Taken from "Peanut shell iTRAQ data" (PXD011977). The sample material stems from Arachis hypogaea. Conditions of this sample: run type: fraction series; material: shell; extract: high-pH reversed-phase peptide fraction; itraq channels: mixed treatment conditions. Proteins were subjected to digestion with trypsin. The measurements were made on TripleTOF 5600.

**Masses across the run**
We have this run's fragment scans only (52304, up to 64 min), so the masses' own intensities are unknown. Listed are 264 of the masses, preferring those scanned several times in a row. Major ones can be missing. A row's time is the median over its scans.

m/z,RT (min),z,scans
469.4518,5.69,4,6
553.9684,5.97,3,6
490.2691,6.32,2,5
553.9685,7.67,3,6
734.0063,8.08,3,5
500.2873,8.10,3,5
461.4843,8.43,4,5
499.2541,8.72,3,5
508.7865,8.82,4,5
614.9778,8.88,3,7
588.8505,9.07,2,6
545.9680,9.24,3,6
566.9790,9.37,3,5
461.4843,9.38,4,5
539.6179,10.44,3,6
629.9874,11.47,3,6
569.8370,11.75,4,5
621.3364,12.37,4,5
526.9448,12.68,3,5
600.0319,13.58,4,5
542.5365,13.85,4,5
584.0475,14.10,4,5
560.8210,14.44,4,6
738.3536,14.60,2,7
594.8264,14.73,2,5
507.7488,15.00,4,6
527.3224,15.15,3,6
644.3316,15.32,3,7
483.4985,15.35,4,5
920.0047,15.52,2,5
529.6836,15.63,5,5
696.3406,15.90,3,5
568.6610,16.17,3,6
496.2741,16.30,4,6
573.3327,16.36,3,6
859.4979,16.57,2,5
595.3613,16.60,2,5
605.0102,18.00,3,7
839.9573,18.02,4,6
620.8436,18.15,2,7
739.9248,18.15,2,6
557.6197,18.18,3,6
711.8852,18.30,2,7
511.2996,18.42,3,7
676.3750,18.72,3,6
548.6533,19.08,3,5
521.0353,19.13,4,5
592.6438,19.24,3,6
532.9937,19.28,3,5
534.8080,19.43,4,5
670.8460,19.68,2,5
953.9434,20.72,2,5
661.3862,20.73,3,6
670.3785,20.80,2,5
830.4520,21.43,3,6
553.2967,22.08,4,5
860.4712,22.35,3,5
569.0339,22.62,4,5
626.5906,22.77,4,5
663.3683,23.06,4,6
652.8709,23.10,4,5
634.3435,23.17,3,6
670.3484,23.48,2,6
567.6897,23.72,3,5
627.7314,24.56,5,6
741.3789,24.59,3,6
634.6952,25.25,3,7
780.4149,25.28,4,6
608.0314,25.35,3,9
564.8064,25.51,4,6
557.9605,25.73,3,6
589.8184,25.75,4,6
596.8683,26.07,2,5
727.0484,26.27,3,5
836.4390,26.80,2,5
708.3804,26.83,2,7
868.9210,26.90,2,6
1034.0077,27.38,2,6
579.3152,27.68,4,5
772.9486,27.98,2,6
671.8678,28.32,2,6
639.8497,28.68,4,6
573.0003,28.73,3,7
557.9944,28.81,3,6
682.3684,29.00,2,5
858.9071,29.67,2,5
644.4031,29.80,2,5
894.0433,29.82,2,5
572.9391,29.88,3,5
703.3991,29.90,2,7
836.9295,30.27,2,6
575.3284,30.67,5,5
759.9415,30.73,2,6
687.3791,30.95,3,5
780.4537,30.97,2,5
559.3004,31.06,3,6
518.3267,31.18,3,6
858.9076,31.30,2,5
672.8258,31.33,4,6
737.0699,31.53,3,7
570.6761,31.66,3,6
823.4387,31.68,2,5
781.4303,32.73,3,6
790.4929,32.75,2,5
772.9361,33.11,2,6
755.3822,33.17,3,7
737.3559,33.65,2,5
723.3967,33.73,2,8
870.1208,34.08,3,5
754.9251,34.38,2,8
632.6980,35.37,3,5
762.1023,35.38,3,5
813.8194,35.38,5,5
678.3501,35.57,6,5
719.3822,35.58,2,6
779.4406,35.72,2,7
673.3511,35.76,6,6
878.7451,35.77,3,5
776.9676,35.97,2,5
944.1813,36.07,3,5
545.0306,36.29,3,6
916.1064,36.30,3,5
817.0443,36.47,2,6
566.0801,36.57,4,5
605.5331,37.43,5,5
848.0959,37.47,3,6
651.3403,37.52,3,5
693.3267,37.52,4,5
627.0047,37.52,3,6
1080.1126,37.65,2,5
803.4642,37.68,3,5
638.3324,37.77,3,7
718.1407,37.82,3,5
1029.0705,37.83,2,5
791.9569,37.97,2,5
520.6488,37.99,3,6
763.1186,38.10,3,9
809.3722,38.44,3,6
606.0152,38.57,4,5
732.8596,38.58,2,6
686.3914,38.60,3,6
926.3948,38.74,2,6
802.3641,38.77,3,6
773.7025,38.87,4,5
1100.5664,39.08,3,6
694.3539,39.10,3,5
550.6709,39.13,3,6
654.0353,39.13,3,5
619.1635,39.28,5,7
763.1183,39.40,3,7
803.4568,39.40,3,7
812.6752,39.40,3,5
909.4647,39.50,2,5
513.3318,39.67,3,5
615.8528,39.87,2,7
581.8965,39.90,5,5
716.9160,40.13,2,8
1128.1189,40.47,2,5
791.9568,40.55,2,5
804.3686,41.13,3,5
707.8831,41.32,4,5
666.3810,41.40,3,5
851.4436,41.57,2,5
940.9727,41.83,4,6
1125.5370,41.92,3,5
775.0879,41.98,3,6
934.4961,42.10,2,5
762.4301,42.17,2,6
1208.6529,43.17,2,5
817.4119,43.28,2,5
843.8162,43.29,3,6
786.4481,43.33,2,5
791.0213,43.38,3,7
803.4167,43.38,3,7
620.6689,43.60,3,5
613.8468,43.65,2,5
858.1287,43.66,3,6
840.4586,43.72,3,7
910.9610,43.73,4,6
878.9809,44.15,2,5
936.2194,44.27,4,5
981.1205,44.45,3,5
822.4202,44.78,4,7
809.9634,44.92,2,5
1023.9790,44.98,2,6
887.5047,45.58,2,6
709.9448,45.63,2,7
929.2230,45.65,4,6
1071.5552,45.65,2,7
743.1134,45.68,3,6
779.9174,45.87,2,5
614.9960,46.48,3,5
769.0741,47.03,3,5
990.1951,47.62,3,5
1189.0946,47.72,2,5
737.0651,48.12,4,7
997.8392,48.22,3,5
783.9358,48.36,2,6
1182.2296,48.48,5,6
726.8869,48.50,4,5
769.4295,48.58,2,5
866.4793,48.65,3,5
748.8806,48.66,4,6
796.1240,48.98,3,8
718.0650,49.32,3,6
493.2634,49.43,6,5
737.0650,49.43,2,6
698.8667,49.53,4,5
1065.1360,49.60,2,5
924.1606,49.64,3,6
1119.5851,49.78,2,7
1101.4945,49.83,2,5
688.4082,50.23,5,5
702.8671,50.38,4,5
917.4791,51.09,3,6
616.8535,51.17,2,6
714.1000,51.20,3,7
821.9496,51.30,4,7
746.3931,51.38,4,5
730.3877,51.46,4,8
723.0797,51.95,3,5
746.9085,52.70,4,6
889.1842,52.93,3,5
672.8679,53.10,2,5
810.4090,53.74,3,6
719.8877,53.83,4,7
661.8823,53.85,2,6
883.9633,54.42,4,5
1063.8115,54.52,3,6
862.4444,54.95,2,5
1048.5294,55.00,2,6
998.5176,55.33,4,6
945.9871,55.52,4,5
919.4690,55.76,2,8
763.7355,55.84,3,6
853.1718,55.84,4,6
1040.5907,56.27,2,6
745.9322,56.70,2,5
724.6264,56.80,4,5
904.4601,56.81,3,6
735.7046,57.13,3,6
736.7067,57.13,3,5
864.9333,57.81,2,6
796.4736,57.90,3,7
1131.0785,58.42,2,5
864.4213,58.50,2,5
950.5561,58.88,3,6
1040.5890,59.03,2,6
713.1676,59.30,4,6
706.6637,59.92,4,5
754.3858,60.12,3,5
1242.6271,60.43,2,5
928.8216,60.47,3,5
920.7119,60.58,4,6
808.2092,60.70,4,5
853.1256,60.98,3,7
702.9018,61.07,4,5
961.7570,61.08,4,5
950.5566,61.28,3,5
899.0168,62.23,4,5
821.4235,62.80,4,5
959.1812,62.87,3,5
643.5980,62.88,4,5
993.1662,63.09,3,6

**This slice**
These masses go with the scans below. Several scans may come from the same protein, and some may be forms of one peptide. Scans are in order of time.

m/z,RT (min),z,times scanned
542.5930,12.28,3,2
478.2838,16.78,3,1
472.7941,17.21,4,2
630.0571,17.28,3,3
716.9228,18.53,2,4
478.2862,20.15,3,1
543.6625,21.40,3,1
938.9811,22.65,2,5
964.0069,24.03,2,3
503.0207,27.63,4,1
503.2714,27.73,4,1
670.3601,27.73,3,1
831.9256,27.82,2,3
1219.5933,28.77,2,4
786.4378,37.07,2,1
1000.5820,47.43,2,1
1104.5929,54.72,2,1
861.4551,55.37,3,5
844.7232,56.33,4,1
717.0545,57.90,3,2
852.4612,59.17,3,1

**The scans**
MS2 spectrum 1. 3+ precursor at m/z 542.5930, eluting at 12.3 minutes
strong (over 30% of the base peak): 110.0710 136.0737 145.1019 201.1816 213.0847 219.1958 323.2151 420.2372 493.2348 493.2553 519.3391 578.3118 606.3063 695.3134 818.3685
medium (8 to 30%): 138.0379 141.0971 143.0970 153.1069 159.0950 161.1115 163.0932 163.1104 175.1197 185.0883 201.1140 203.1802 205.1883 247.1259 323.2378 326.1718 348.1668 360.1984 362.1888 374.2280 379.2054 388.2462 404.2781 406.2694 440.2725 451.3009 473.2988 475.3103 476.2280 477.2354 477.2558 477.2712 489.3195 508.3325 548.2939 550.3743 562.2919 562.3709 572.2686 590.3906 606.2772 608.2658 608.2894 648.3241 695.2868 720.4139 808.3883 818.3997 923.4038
Marked peaks: 175.1197 is y1, 247.1259 is y4++, 362.1888 is y3-NH3, 379.2054 is y3, 420.2372 is b1, 476.2280 is y4-NH3, 477.2558 is b2, 493.2553 is y4, 578.3118 is a3, 606.3063 is b3, 608.2894 is y5, 695.3134 is y6, 808.3883 is y7, 818.3685 is b5, 923.4038 is y8
Hits:
1) [iTRAQ8plex]-DGEPDLSN[Deamidated]NFGR | very likely

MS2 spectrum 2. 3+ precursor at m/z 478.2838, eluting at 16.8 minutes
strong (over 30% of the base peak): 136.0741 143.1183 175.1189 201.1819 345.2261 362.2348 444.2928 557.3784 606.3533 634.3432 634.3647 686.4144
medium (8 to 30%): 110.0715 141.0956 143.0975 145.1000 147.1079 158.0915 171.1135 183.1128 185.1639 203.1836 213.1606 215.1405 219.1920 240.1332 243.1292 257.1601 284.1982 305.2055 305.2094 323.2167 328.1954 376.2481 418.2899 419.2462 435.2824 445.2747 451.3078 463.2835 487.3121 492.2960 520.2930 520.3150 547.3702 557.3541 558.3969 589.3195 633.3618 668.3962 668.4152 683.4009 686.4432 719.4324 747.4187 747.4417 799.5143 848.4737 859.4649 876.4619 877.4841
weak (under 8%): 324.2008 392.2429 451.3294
Marked peaks: 143.1183 is internal-VA-CO, 158.0915 is y1-NH3, 171.1135 is internal-VA, 175.1189 is y1, 185.1639 is internal-LV-CO, 213.1606 is internal-LV, 257.1601 is y2-NH3, 284.1982 is internal-LVA, 328.1954 is y3-NH3, 345.2261 is y3, 362.2348 is b1, 435.2824 is a2, 444.2928 is y4, 445.2747 is b2-H2O, 463.2835 is b2, 520.2930 is b3, 557.3784 is y5, 606.3533 is a4, 634.3432 is b4, 668.4152 is y6-H2O, 686.4144 is y6, 719.4324 is a5, 747.4417 is b5, 799.5143 is y7, 848.4737 is a6, 876.4619 is b6
Hits:
1) [iTRAQ8plex]-GTGNLELVAVR | near certain

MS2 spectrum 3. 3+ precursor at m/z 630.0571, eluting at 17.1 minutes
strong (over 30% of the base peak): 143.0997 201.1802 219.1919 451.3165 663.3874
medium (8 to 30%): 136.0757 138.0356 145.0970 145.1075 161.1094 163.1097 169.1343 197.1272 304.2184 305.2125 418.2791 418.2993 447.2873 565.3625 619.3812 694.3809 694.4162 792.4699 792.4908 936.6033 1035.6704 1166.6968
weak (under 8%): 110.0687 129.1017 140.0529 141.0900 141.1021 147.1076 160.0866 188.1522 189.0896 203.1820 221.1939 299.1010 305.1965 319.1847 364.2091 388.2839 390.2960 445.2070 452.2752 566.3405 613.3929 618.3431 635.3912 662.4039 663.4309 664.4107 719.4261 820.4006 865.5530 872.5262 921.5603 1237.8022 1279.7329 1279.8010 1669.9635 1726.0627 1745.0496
Marked peaks: 305.2125 is intact tag, 390.2960 is a1, 418.2993 is b1, 451.3165 is y1, 565.3625 is b2, 566.3405 is y2, 613.3929 is b5++, 662.4039 is y6++, 663.3874 is y3, 694.4162 is b3, 719.4261 is b7++
Hits:
1) [iTRAQ8plex]-LFEVK[iTRAQ8plex]PDK[iTRAQ8plex] | near certain

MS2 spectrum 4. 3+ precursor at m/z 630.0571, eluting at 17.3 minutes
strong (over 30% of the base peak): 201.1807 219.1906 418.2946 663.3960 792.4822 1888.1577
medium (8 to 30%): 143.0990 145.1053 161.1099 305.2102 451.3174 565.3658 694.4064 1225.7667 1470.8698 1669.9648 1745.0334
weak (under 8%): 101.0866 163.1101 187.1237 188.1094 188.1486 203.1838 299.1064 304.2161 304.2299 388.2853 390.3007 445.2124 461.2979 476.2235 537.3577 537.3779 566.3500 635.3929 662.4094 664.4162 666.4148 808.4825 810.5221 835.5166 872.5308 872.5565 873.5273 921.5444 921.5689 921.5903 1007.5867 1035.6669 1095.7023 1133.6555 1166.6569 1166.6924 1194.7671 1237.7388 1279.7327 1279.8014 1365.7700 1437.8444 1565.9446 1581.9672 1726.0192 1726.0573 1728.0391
Same precursor as scan 3 and at about the same time. Shared peaks include scan 3's b1, b2, b3, y1, y2, y3 and y6++.
Marked peaks: 305.2102 is intact tag, 390.3007 is a1, 418.2946 is b1, 451.3174 is y1, 537.3779 is a2, 565.3658 is b2, 566.3500 is y2, 662.4094 is y6++, 663.3960 is y3, 666.4148 is a3, 694.4064 is b3, 808.4825 is internal-FEVK[iTRAQ8plex], 1095.7023 is y4, 1194.7671 is y5, 1225.7667 is b5, 1437.8444 is b7, 1470.8698 is y7, 1888.1577 is parent
Hits:
1) [iTRAQ8plex]-LFEVK[iTRAQ8plex]PDK[iTRAQ8plex] | near certain

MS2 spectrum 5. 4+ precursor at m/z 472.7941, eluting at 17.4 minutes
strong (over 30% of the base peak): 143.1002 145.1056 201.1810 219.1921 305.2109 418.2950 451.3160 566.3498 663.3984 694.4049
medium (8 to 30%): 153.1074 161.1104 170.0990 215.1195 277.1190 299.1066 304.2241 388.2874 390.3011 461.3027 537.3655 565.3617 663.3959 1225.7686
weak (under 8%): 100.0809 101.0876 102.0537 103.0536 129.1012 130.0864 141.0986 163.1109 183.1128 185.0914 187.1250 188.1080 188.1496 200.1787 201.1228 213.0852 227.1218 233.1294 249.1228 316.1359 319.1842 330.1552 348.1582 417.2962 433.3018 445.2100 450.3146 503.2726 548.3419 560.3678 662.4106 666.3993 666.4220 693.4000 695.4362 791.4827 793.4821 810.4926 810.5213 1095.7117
The same neutral mass as scan 3, in a different charge state and at about the same time. The peaks in common include that scan's b1, b2, b3, y1, y2, y3 and y6++.
Marked peaks: 102.0537 is immonium E, 185.0914 is internal-PD-CO, 213.0852 is internal-PD, 249.1228 is internal-FE-CO, 277.1190 is internal-FE, 305.2109 is intact tag, 390.3011 is a1, 418.2950 is b1, 451.3160 is y1, 537.3655 is a2, 548.3419 is y4++, 565.3617 is b2, 566.3498 is y2, 662.4106 is y6++, 663.3984 is y3, 666.4220 is a3, 694.4049 is b3, 793.4821 is b4, 1095.7117 is y4, 1225.7686 is b5
Hits:
1) [iTRAQ8plex]-LFEVK[iTRAQ8plex]PDK[iTRAQ8plex] | near certain

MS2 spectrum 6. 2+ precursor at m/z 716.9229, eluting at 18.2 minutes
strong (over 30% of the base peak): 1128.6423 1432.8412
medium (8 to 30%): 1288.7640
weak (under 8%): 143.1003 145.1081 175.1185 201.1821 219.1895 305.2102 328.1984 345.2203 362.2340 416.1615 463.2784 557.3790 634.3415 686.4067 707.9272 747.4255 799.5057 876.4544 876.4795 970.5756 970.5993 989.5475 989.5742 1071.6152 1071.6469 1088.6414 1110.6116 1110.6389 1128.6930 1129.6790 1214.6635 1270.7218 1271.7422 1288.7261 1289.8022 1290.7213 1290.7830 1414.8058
Same neutral mass as scan 2, in a different charge state. The peaks in common include that scan's b4, b5, b6, y1, y3, y5, y6 and y7.
Marked peaks: 175.1185 is y1, 305.2102 is intact tag, 328.1984 is y3-NH3, 345.2203 is y3, 362.2340 is b1, 463.2784 is b2, 557.3790 is y5, 634.3415 is b4, 686.4067 is y6, 707.9272 is parent-H2O++, 747.4255 is b5, 799.5057 is y7, 876.4795 is b6, 970.5756 is y9, 989.5475 is b7, 1071.6152 is y10, 1088.6414 is b8, 1432.8412 is parent
Hits:
1) [iTRAQ8plex]-GTGNLELVAVR | near certain

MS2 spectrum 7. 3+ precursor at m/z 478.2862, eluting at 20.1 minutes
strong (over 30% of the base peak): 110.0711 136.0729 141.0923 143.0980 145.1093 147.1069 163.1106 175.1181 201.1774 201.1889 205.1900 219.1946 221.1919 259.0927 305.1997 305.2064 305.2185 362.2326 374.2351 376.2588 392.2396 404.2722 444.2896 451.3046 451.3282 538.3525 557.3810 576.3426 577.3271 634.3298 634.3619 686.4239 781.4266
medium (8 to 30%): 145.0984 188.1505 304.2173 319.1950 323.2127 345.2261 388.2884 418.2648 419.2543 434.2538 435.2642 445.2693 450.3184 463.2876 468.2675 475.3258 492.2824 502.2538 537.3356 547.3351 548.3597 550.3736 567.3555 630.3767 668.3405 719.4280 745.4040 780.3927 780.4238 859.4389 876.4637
The same neutral mass as scan 6, in a different charge state, but 2 min later. The peaks in common include scan 6's b1, b2, b6, y1, y3 and y5.
Marked peaks: 175.1181 is y1, 345.2261 is y3, 362.2326 is b1, 444.2896 is y4, 445.2693 is b2-H2O, 463.2876 is b2, 557.3810 is y5, 686.4239 is y6, 859.4389 is b6-NH3, 876.4637 is b6
Hits:
1) [iTRAQ8plex]-GTGNLELVAVR | very likely

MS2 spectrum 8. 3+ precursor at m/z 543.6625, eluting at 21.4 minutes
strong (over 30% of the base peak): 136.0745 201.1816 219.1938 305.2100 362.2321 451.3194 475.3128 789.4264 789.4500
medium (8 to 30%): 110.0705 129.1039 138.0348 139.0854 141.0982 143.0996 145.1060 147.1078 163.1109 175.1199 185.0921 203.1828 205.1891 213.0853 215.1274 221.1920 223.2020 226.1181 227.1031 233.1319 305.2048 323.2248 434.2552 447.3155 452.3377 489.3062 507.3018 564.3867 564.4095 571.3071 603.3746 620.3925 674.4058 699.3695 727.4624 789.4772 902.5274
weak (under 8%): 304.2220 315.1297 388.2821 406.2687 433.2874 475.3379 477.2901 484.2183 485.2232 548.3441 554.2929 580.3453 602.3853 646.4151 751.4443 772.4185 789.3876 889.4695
Marked peaks: 136.0745 is immonium Y, 305.2100 is intact tag, 315.1297 is internal-QAD, 362.2321 is b1, 447.3155 is a2, 451.3194 is y1, 475.3128 is b2, 564.4095 is y2, 603.3746 is b3, 646.4151 is a4, 674.4058 is b4, 727.4624 is y3, 772.4185 is b5-NH3, 789.4500 is b5, 902.5274 is b6
Hits:
1) [iTRAQ8plex]-GLQADIYIK[iTRAQ8plex] | near certain

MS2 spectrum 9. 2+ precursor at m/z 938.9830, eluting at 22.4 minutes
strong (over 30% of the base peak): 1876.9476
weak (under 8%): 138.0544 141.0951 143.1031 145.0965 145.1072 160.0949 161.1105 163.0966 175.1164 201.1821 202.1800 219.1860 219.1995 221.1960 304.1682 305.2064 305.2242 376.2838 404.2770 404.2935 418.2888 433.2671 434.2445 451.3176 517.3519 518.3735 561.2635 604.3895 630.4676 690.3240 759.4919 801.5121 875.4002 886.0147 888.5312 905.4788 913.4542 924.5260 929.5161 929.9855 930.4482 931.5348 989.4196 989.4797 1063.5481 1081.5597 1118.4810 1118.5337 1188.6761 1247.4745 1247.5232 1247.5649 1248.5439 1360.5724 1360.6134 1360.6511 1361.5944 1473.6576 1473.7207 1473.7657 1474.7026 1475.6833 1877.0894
Marked peaks: 175.1164 is y1, 376.2838 is a1, 404.2770 is b1, 561.2635 is y4, 759.4919 is b4, 875.4002 is y8, 888.5312 is b5, 929.9855 is parent-H2O++, 989.4196 is y9, 1118.4810 is y10, 1247.5232 is y11, 1360.6134 is y12, 1473.6576 is y13, 1876.9476 is parent
Hits:
1) [iTRAQ8plex]-VLLEENAGGEQEER | very likely

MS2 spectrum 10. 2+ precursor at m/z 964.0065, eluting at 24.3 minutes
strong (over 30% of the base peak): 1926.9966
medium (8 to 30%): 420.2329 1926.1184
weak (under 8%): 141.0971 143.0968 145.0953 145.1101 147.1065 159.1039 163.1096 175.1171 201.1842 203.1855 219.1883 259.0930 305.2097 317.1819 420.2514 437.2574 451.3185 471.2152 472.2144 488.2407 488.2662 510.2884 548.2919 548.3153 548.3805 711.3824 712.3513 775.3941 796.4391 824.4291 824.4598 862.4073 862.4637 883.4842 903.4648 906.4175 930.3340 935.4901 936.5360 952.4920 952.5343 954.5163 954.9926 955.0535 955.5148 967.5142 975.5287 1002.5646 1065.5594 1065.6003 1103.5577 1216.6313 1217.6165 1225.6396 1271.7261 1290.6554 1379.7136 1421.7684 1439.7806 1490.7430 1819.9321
Marked peaks: 175.1171 is y1, 305.2097 is intact tag, 420.2329 is b1, 471.2152 is y4-NH3, 488.2407 is y4, 488.2662 is y9++, 548.2919 is b2, 775.3941 is y7, 824.4598 is b4, 862.4073 is y8, 935.4901 is b5-NH3, 952.4920 is b5, 954.9926 is parent-H2O++, 975.5287 is y9, 1065.6003 is b6, 1103.5577 is y10, 1216.6313 is y11, 1379.7136 is y12, 1421.7684 is b10-H2O, 1439.7806 is b10, 1490.7430 is y13-NH3, 1926.9966 is parent
Hits:
1) [iTRAQ8plex]-DQYLQLSSSLPSER | near certain

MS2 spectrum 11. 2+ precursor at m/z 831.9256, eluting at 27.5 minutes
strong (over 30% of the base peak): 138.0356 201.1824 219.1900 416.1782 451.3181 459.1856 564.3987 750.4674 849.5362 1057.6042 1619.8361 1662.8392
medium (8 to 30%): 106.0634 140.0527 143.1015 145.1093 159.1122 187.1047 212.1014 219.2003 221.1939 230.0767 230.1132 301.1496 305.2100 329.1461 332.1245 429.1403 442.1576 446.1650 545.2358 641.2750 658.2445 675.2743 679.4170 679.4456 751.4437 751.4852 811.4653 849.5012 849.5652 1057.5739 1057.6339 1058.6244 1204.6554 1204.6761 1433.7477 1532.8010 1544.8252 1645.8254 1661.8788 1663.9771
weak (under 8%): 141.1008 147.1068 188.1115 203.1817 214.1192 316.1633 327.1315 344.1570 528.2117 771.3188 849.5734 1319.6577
Marked peaks: nothing assigned
Hits: not identified

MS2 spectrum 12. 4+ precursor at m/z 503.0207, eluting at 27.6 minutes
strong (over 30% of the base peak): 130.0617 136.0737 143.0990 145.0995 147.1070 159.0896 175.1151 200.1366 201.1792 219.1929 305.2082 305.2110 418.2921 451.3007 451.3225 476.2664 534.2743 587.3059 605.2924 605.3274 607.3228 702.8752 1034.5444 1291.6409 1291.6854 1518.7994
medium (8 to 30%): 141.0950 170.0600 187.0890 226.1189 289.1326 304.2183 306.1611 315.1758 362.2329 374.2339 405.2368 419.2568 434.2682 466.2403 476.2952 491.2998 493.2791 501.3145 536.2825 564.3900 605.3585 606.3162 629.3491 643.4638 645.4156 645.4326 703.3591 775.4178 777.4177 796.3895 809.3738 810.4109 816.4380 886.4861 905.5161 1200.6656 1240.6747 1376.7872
Marked peaks: 159.0896 is immonium W, 175.1151 is y1, 289.1326 is y2-NH3, 305.2110 is intact tag, 306.1611 is y2, 476.2664 is y4, 491.2998 is b1, 587.3059 is y5-H2O, 605.2924 is y5, 605.3274 is b2, 629.3491 is b8++, 702.8752 is b9++, 1200.6656 is b7, 1240.6747 is b8-NH3, 1291.6409 is y11, 1518.7994 is y13
Hits:
1) [iTRAQ8plex]-WNITRPQGFEAVMR | near certain

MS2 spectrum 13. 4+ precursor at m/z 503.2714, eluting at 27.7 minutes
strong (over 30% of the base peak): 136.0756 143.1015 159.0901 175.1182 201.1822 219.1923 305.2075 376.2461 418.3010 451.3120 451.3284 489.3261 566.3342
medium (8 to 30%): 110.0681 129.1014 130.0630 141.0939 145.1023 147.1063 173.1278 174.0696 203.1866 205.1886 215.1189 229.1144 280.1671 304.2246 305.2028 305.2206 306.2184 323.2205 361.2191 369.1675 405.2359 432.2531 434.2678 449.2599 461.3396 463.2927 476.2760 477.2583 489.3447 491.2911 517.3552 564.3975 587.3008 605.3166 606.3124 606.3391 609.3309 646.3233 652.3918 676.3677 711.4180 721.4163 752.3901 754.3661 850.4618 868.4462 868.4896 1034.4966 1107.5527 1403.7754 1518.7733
Marked peaks: 159.0901 is immonium W, 175.1182 is y1, 405.2359 is y3, 463.2927 is a1, 491.2911 is b1, 587.3008 is y5-H2O, 605.3166 is y5, 646.3233 is y11++, 752.3901 is y6, 1034.4966 is y9, 1518.7733 is y13
Hits:
1) [iTRAQ8plex]-WNITRPQGFEAVMR picked at isotope +1 | long shot
2) [iTRAQ8plex]-WN[Deamidated]ITRPQGFEAVMR | long shot
A deamidated peptide is hard to tell from a heavier isotope of the unmodified one.

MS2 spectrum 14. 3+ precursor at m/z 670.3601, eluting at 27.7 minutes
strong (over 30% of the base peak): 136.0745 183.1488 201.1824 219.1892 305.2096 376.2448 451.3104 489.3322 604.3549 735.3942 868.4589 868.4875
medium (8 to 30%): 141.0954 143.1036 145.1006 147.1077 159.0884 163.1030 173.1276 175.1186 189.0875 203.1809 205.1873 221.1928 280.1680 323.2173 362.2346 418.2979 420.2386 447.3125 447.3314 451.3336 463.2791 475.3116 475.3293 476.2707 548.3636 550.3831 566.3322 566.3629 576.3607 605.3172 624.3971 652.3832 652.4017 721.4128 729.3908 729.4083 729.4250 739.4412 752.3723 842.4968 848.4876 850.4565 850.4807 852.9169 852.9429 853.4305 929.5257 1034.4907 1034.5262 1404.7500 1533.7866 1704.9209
Marked peaks: 175.1186 is y1, 305.2096 is intact tag, 476.2707 is y4, 605.3172 is y5, 752.3723 is y6, 1034.5262 is y9, 1404.7500 is b9, 1533.7866 is b10
Hits:
1) [iTRAQ8plex]-WNITRPQGFEAVMR | very likely

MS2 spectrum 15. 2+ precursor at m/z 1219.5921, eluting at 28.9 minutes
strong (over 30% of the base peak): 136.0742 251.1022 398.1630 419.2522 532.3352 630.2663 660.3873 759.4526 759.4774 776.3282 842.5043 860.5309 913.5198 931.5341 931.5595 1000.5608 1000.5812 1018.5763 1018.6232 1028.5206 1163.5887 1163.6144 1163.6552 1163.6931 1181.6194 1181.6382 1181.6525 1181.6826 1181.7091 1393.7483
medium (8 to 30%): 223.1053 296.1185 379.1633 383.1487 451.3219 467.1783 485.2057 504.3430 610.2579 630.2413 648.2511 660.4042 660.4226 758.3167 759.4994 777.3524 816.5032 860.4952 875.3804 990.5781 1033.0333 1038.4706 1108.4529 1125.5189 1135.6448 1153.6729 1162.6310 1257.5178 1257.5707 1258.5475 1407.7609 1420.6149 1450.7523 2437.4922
Marked peaks: nothing assigned
Hits: no peptide assigned

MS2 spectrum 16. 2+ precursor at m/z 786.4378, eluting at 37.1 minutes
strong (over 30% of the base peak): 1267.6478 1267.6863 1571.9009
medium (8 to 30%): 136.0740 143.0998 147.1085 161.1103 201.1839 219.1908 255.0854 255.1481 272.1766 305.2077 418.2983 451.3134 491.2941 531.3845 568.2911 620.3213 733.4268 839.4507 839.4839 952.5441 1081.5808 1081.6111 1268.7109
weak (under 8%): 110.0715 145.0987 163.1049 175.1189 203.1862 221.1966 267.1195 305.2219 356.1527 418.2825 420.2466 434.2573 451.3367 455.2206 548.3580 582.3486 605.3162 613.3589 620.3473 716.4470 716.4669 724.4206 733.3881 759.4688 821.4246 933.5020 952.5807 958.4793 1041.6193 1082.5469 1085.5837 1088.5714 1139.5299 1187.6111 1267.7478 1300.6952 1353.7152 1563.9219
Marked peaks: 175.1189 is y1, 255.1481 is y2-NH3, 272.1766 is y2, 491.2941 is b1, 613.3589 is y5, 733.4268 is b3, 839.4507 is y7, 952.5441 is y8, 1081.5808 is y9, 1088.5714 is b6, 1187.6111 is b7, 1300.6952 is b8
Hits:
1) [iTRAQ8plex]-WEIPEEVIPR | near certain

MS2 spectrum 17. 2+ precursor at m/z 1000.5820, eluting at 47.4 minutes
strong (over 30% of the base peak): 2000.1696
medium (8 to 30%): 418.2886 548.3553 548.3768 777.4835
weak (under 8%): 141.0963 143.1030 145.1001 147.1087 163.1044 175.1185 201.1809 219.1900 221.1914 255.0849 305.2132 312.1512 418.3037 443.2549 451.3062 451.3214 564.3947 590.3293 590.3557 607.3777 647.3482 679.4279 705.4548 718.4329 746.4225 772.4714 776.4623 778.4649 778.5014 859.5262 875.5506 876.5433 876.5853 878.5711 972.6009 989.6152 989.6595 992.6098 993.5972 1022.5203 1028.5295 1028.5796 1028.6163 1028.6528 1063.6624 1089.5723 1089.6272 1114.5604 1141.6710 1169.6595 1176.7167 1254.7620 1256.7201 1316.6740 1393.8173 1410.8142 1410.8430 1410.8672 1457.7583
Marked peaks: 175.1185 is y1, 305.2132 is intact tag, 418.3037 is b1, 590.3557 is b3, 746.4225 is b5, 772.4714 is y7, 859.5262 is b6, 972.6009 is b7, 1028.5796 is y11, 1141.6710 is y12, 1254.7620 is y13, 1393.8173 is y15-NH3, 1410.8430 is y15
Hits:
1) [iTRAQ8plex]-IGDGVLIGAGATILGNVR | very likely

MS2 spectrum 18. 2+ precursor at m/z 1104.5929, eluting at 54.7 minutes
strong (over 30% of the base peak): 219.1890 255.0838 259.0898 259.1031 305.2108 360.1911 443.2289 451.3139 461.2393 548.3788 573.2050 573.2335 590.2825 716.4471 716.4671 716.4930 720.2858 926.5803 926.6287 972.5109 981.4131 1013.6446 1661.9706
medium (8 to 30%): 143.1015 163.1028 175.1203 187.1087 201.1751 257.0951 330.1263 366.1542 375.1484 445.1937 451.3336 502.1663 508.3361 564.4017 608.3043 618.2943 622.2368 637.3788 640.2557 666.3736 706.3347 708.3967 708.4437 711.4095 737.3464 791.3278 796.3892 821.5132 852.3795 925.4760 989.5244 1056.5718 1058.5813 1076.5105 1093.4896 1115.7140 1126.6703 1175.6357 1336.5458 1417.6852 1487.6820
Marked peaks: 305.2108 is intact tag, 360.1911 is b3, 443.2289 is b4-H2O, 451.3139 is y1, 461.2393 is b4, 608.3043 is b5, 716.4671 is y4, 737.3464 is b6, 852.3795 is b7, 926.5803 is y6, 981.4131 is b8, 989.5244 is y15-H2O++, 1013.6446 is y7, 1076.5105 is b9-H2O
Hits:
1) [Acetyl]-AVFTFEDEITSPLPPAK[iTRAQ8plex] | near certain

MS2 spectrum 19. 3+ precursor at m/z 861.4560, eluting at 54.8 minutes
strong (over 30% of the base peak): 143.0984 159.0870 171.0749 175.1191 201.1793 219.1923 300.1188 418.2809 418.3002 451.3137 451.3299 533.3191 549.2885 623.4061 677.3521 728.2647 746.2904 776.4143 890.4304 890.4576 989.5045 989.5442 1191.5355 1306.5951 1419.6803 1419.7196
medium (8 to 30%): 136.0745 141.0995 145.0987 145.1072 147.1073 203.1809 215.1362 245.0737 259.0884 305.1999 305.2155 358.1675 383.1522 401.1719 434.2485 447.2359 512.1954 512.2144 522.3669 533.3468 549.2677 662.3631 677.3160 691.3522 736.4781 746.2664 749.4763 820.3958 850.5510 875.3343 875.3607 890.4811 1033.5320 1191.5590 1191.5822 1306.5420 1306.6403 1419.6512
Marked peaks: 305.2155 is intact tag, 434.2485 is b1, 451.3137 is y1, 522.3669 is y2, 549.2885 is b2, 623.4061 is y3, 677.3521 is b4, 736.4781 is y4, 776.4143 is b5, 890.4576 is b6, 989.5045 is b7, 1419.6803 is b10
Hits:
1) [iTRAQ8plex]-EN[Deamidated]GAVNVWDEINEALTAK[iTRAQ8plex] | near certain

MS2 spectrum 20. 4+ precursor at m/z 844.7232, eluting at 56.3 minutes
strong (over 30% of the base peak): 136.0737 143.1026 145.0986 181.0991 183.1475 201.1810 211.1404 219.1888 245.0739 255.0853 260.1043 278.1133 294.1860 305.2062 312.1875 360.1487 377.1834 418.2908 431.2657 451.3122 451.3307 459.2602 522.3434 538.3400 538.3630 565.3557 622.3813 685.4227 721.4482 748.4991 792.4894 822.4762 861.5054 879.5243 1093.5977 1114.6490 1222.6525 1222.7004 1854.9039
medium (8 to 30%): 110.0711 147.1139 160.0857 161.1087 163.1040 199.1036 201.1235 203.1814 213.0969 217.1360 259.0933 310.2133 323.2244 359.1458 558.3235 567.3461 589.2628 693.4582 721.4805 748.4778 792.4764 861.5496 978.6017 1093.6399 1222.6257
Marked peaks: 110.0711 is immonium H, 312.1875 is internal-IPT, 418.2908 is b1, 451.3122 is y1, 538.3400 is y2, 558.3235 is internal-PTLFV, 565.3557 is b2, 622.3813 is b3, 693.4582 is a4, 721.4482 is b4, 748.4778 is y4, 792.4894 is b5, 861.5054 is b6-H2O, 879.5243 is b6, 978.6017 is b7, 1093.6399 is b8, 1222.6525 is b9
Hits:
1) [iTRAQ8plex]-LFGVASVDEIPTLFVLQQHDNPLSK[iTRAQ8plex] | near certain

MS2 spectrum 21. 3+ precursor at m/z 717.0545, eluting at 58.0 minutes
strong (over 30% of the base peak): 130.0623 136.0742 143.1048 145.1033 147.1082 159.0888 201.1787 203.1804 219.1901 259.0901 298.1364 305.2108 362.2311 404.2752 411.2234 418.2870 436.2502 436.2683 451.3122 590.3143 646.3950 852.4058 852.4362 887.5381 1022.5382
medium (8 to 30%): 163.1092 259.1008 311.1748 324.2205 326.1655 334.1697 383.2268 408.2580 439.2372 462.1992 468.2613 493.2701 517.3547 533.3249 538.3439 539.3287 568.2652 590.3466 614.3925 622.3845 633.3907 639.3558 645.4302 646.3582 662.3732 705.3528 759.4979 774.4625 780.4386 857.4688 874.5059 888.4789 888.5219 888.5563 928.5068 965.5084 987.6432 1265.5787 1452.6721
Marked peaks: 136.0742 is immonium Y, 159.0888 is immonium W, 305.2108 is intact tag, 408.2580 is a1, 436.2502 is b1, 451.3122 is y1, 462.1992 is internal-FANE, 614.3925 is y2, 639.3558 is internal-PLLEW, 646.3950 is b3, 857.4688 is y4, 888.5219 is b5, 928.5068 is y5
Hits:
1) [iTRAQ8plex]-MPLLEWFANEYK[iTRAQ8plex] | near certain

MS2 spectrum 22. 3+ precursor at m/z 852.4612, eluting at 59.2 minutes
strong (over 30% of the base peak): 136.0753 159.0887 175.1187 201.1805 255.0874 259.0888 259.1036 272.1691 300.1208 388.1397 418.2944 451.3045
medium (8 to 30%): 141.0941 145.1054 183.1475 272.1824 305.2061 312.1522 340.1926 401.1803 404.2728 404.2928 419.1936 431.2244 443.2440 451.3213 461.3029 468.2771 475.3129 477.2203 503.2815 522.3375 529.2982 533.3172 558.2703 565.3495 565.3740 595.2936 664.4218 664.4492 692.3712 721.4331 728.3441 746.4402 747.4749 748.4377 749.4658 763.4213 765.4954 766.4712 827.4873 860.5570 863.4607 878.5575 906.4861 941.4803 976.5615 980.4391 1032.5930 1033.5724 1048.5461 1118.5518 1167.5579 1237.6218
Marked peaks: 136.0753 is immonium Y, 175.1187 is y1, 272.1691 is y2, 418.2944 is b1, 565.3740 is b2, 664.4218 is b3, 747.4749 is b4-H2O, 765.4954 is b4, 860.5570 is b5-H2O, 878.5575 is b5, 1118.5518 is y10
Hits:
1) [iTRAQ8plex]-IFVTIPSDFLGPITAEYDPR | very likely

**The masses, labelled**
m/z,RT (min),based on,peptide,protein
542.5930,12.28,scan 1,[iTRAQ8plex]-DGEPDLSN[Deamidated]NFGR,"Allergen Ara h 1, clone P17 (P43237)"
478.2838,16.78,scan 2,[iTRAQ8plex]-GTGNLELVAVR,"Allergen Ara h 1, clone P17 (P43237)"
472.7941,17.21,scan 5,[iTRAQ8plex]-LFEVK[iTRAQ8plex]PDK[iTRAQ8plex],"Allergen Ara h 1, clone P17 (P43237)"
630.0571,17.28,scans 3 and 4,[iTRAQ8plex]-LFEVK[iTRAQ8plex]PDK[iTRAQ8plex],"Allergen Ara h 1, clone P17 (P43237)"
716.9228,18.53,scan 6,[iTRAQ8plex]-GTGNLELVAVR,"Allergen Ara h 1, clone P17 (P43237)"
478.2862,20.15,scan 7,[iTRAQ8plex]-GTGNLELVAVR,"Allergen Ara h 1, clone P17 (P43237)"
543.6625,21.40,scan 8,[iTRAQ8plex]-GLQADIYIK[iTRAQ8plex],alpha-glucosidase (A0A445DIF6)
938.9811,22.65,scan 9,[iTRAQ8plex]-VLLEENAGGEQEER,"Allergen Ara h 1, clone P17 (P43237)"
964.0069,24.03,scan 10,[iTRAQ8plex]-DQYLQLSSSLPSER,alpha-glucosidase (A0A445DIF6)
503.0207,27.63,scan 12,[iTRAQ8plex]-WNITRPQGFEAVMR,Protein transport protein-like (A0A6B9VGY8)
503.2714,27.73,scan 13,[iTRAQ8plex]-WNITRPQGFEAVMR picked at isotope +1 (only a guess),"Protein transport protein-like (A0A6B9VGY8), if the peptide is right"
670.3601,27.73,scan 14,[iTRAQ8plex]-WNITRPQGFEAVMR,Protein transport protein-like (A0A6B9VGY8)
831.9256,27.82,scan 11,unknown,-
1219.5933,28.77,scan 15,unknown,-
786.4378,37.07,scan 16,[iTRAQ8plex]-WEIPEEVIPR,a variant or close relative of alpha-glucosidase (A0A445DIF6)
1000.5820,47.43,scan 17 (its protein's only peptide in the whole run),[iTRAQ8plex]-IGDGVLIGAGATILGNVR,serine O-acetyltransferase (A0A445EIA0) (rests on one peptide)
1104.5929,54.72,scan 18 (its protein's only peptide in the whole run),[Acetyl]-AVFTFEDEITSPLPPAK[iTRAQ8plex],Bet v I/Major latex protein domain-containing protein (A0A445EM52) (rests on one peptide)
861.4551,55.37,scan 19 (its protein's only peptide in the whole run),[iTRAQ8plex]-EN[Deamidated]GAVNVWDEINEALTAK[iTRAQ8plex],Coilin tudor domain-containing protein (A0A445B991) (rests on one peptide)
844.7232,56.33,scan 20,[iTRAQ8plex]-LFGVASVDEIPTLFVLQQHDNPLSK[iTRAQ8plex],Protein transport protein-like (A0A6B9VGY8)
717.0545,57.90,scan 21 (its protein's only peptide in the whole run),[iTRAQ8plex]-MPLLEWFANEYK[iTRAQ8plex],eRF1/Pelota-like N-terminal domain-containing protein (A0A445CT80) (rests on one peptide)
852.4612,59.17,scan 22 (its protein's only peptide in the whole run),[iTRAQ8plex]-IFVTIPSDFLGPITAEYDPR,RING-type E3 ubiquitin transferase (A0A445C2J0) (rests on one peptide)

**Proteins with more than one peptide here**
- Scans 1, 2, 3, 4, 5, 6, 7 and 9: 4 peptides of Allergen Ara h 1, clone P17 (P43237). These scans cover residues 329-342, 394-413 and 453-463 of its 614 residues.
- Scans 8, 10 and 16: 3 peptides of alpha-glucosidase (Ahy_A04g020647, A0A445DIF6) or of its close relatives.
- Scans 12, 14 and 20: 2 peptides of Protein transport protein-like (DS421_19g670840, A0A6B9VGY8). These scans cover residues 744-757 and 1009-1033 of its 1097 residues. Scan 13 may belong here too.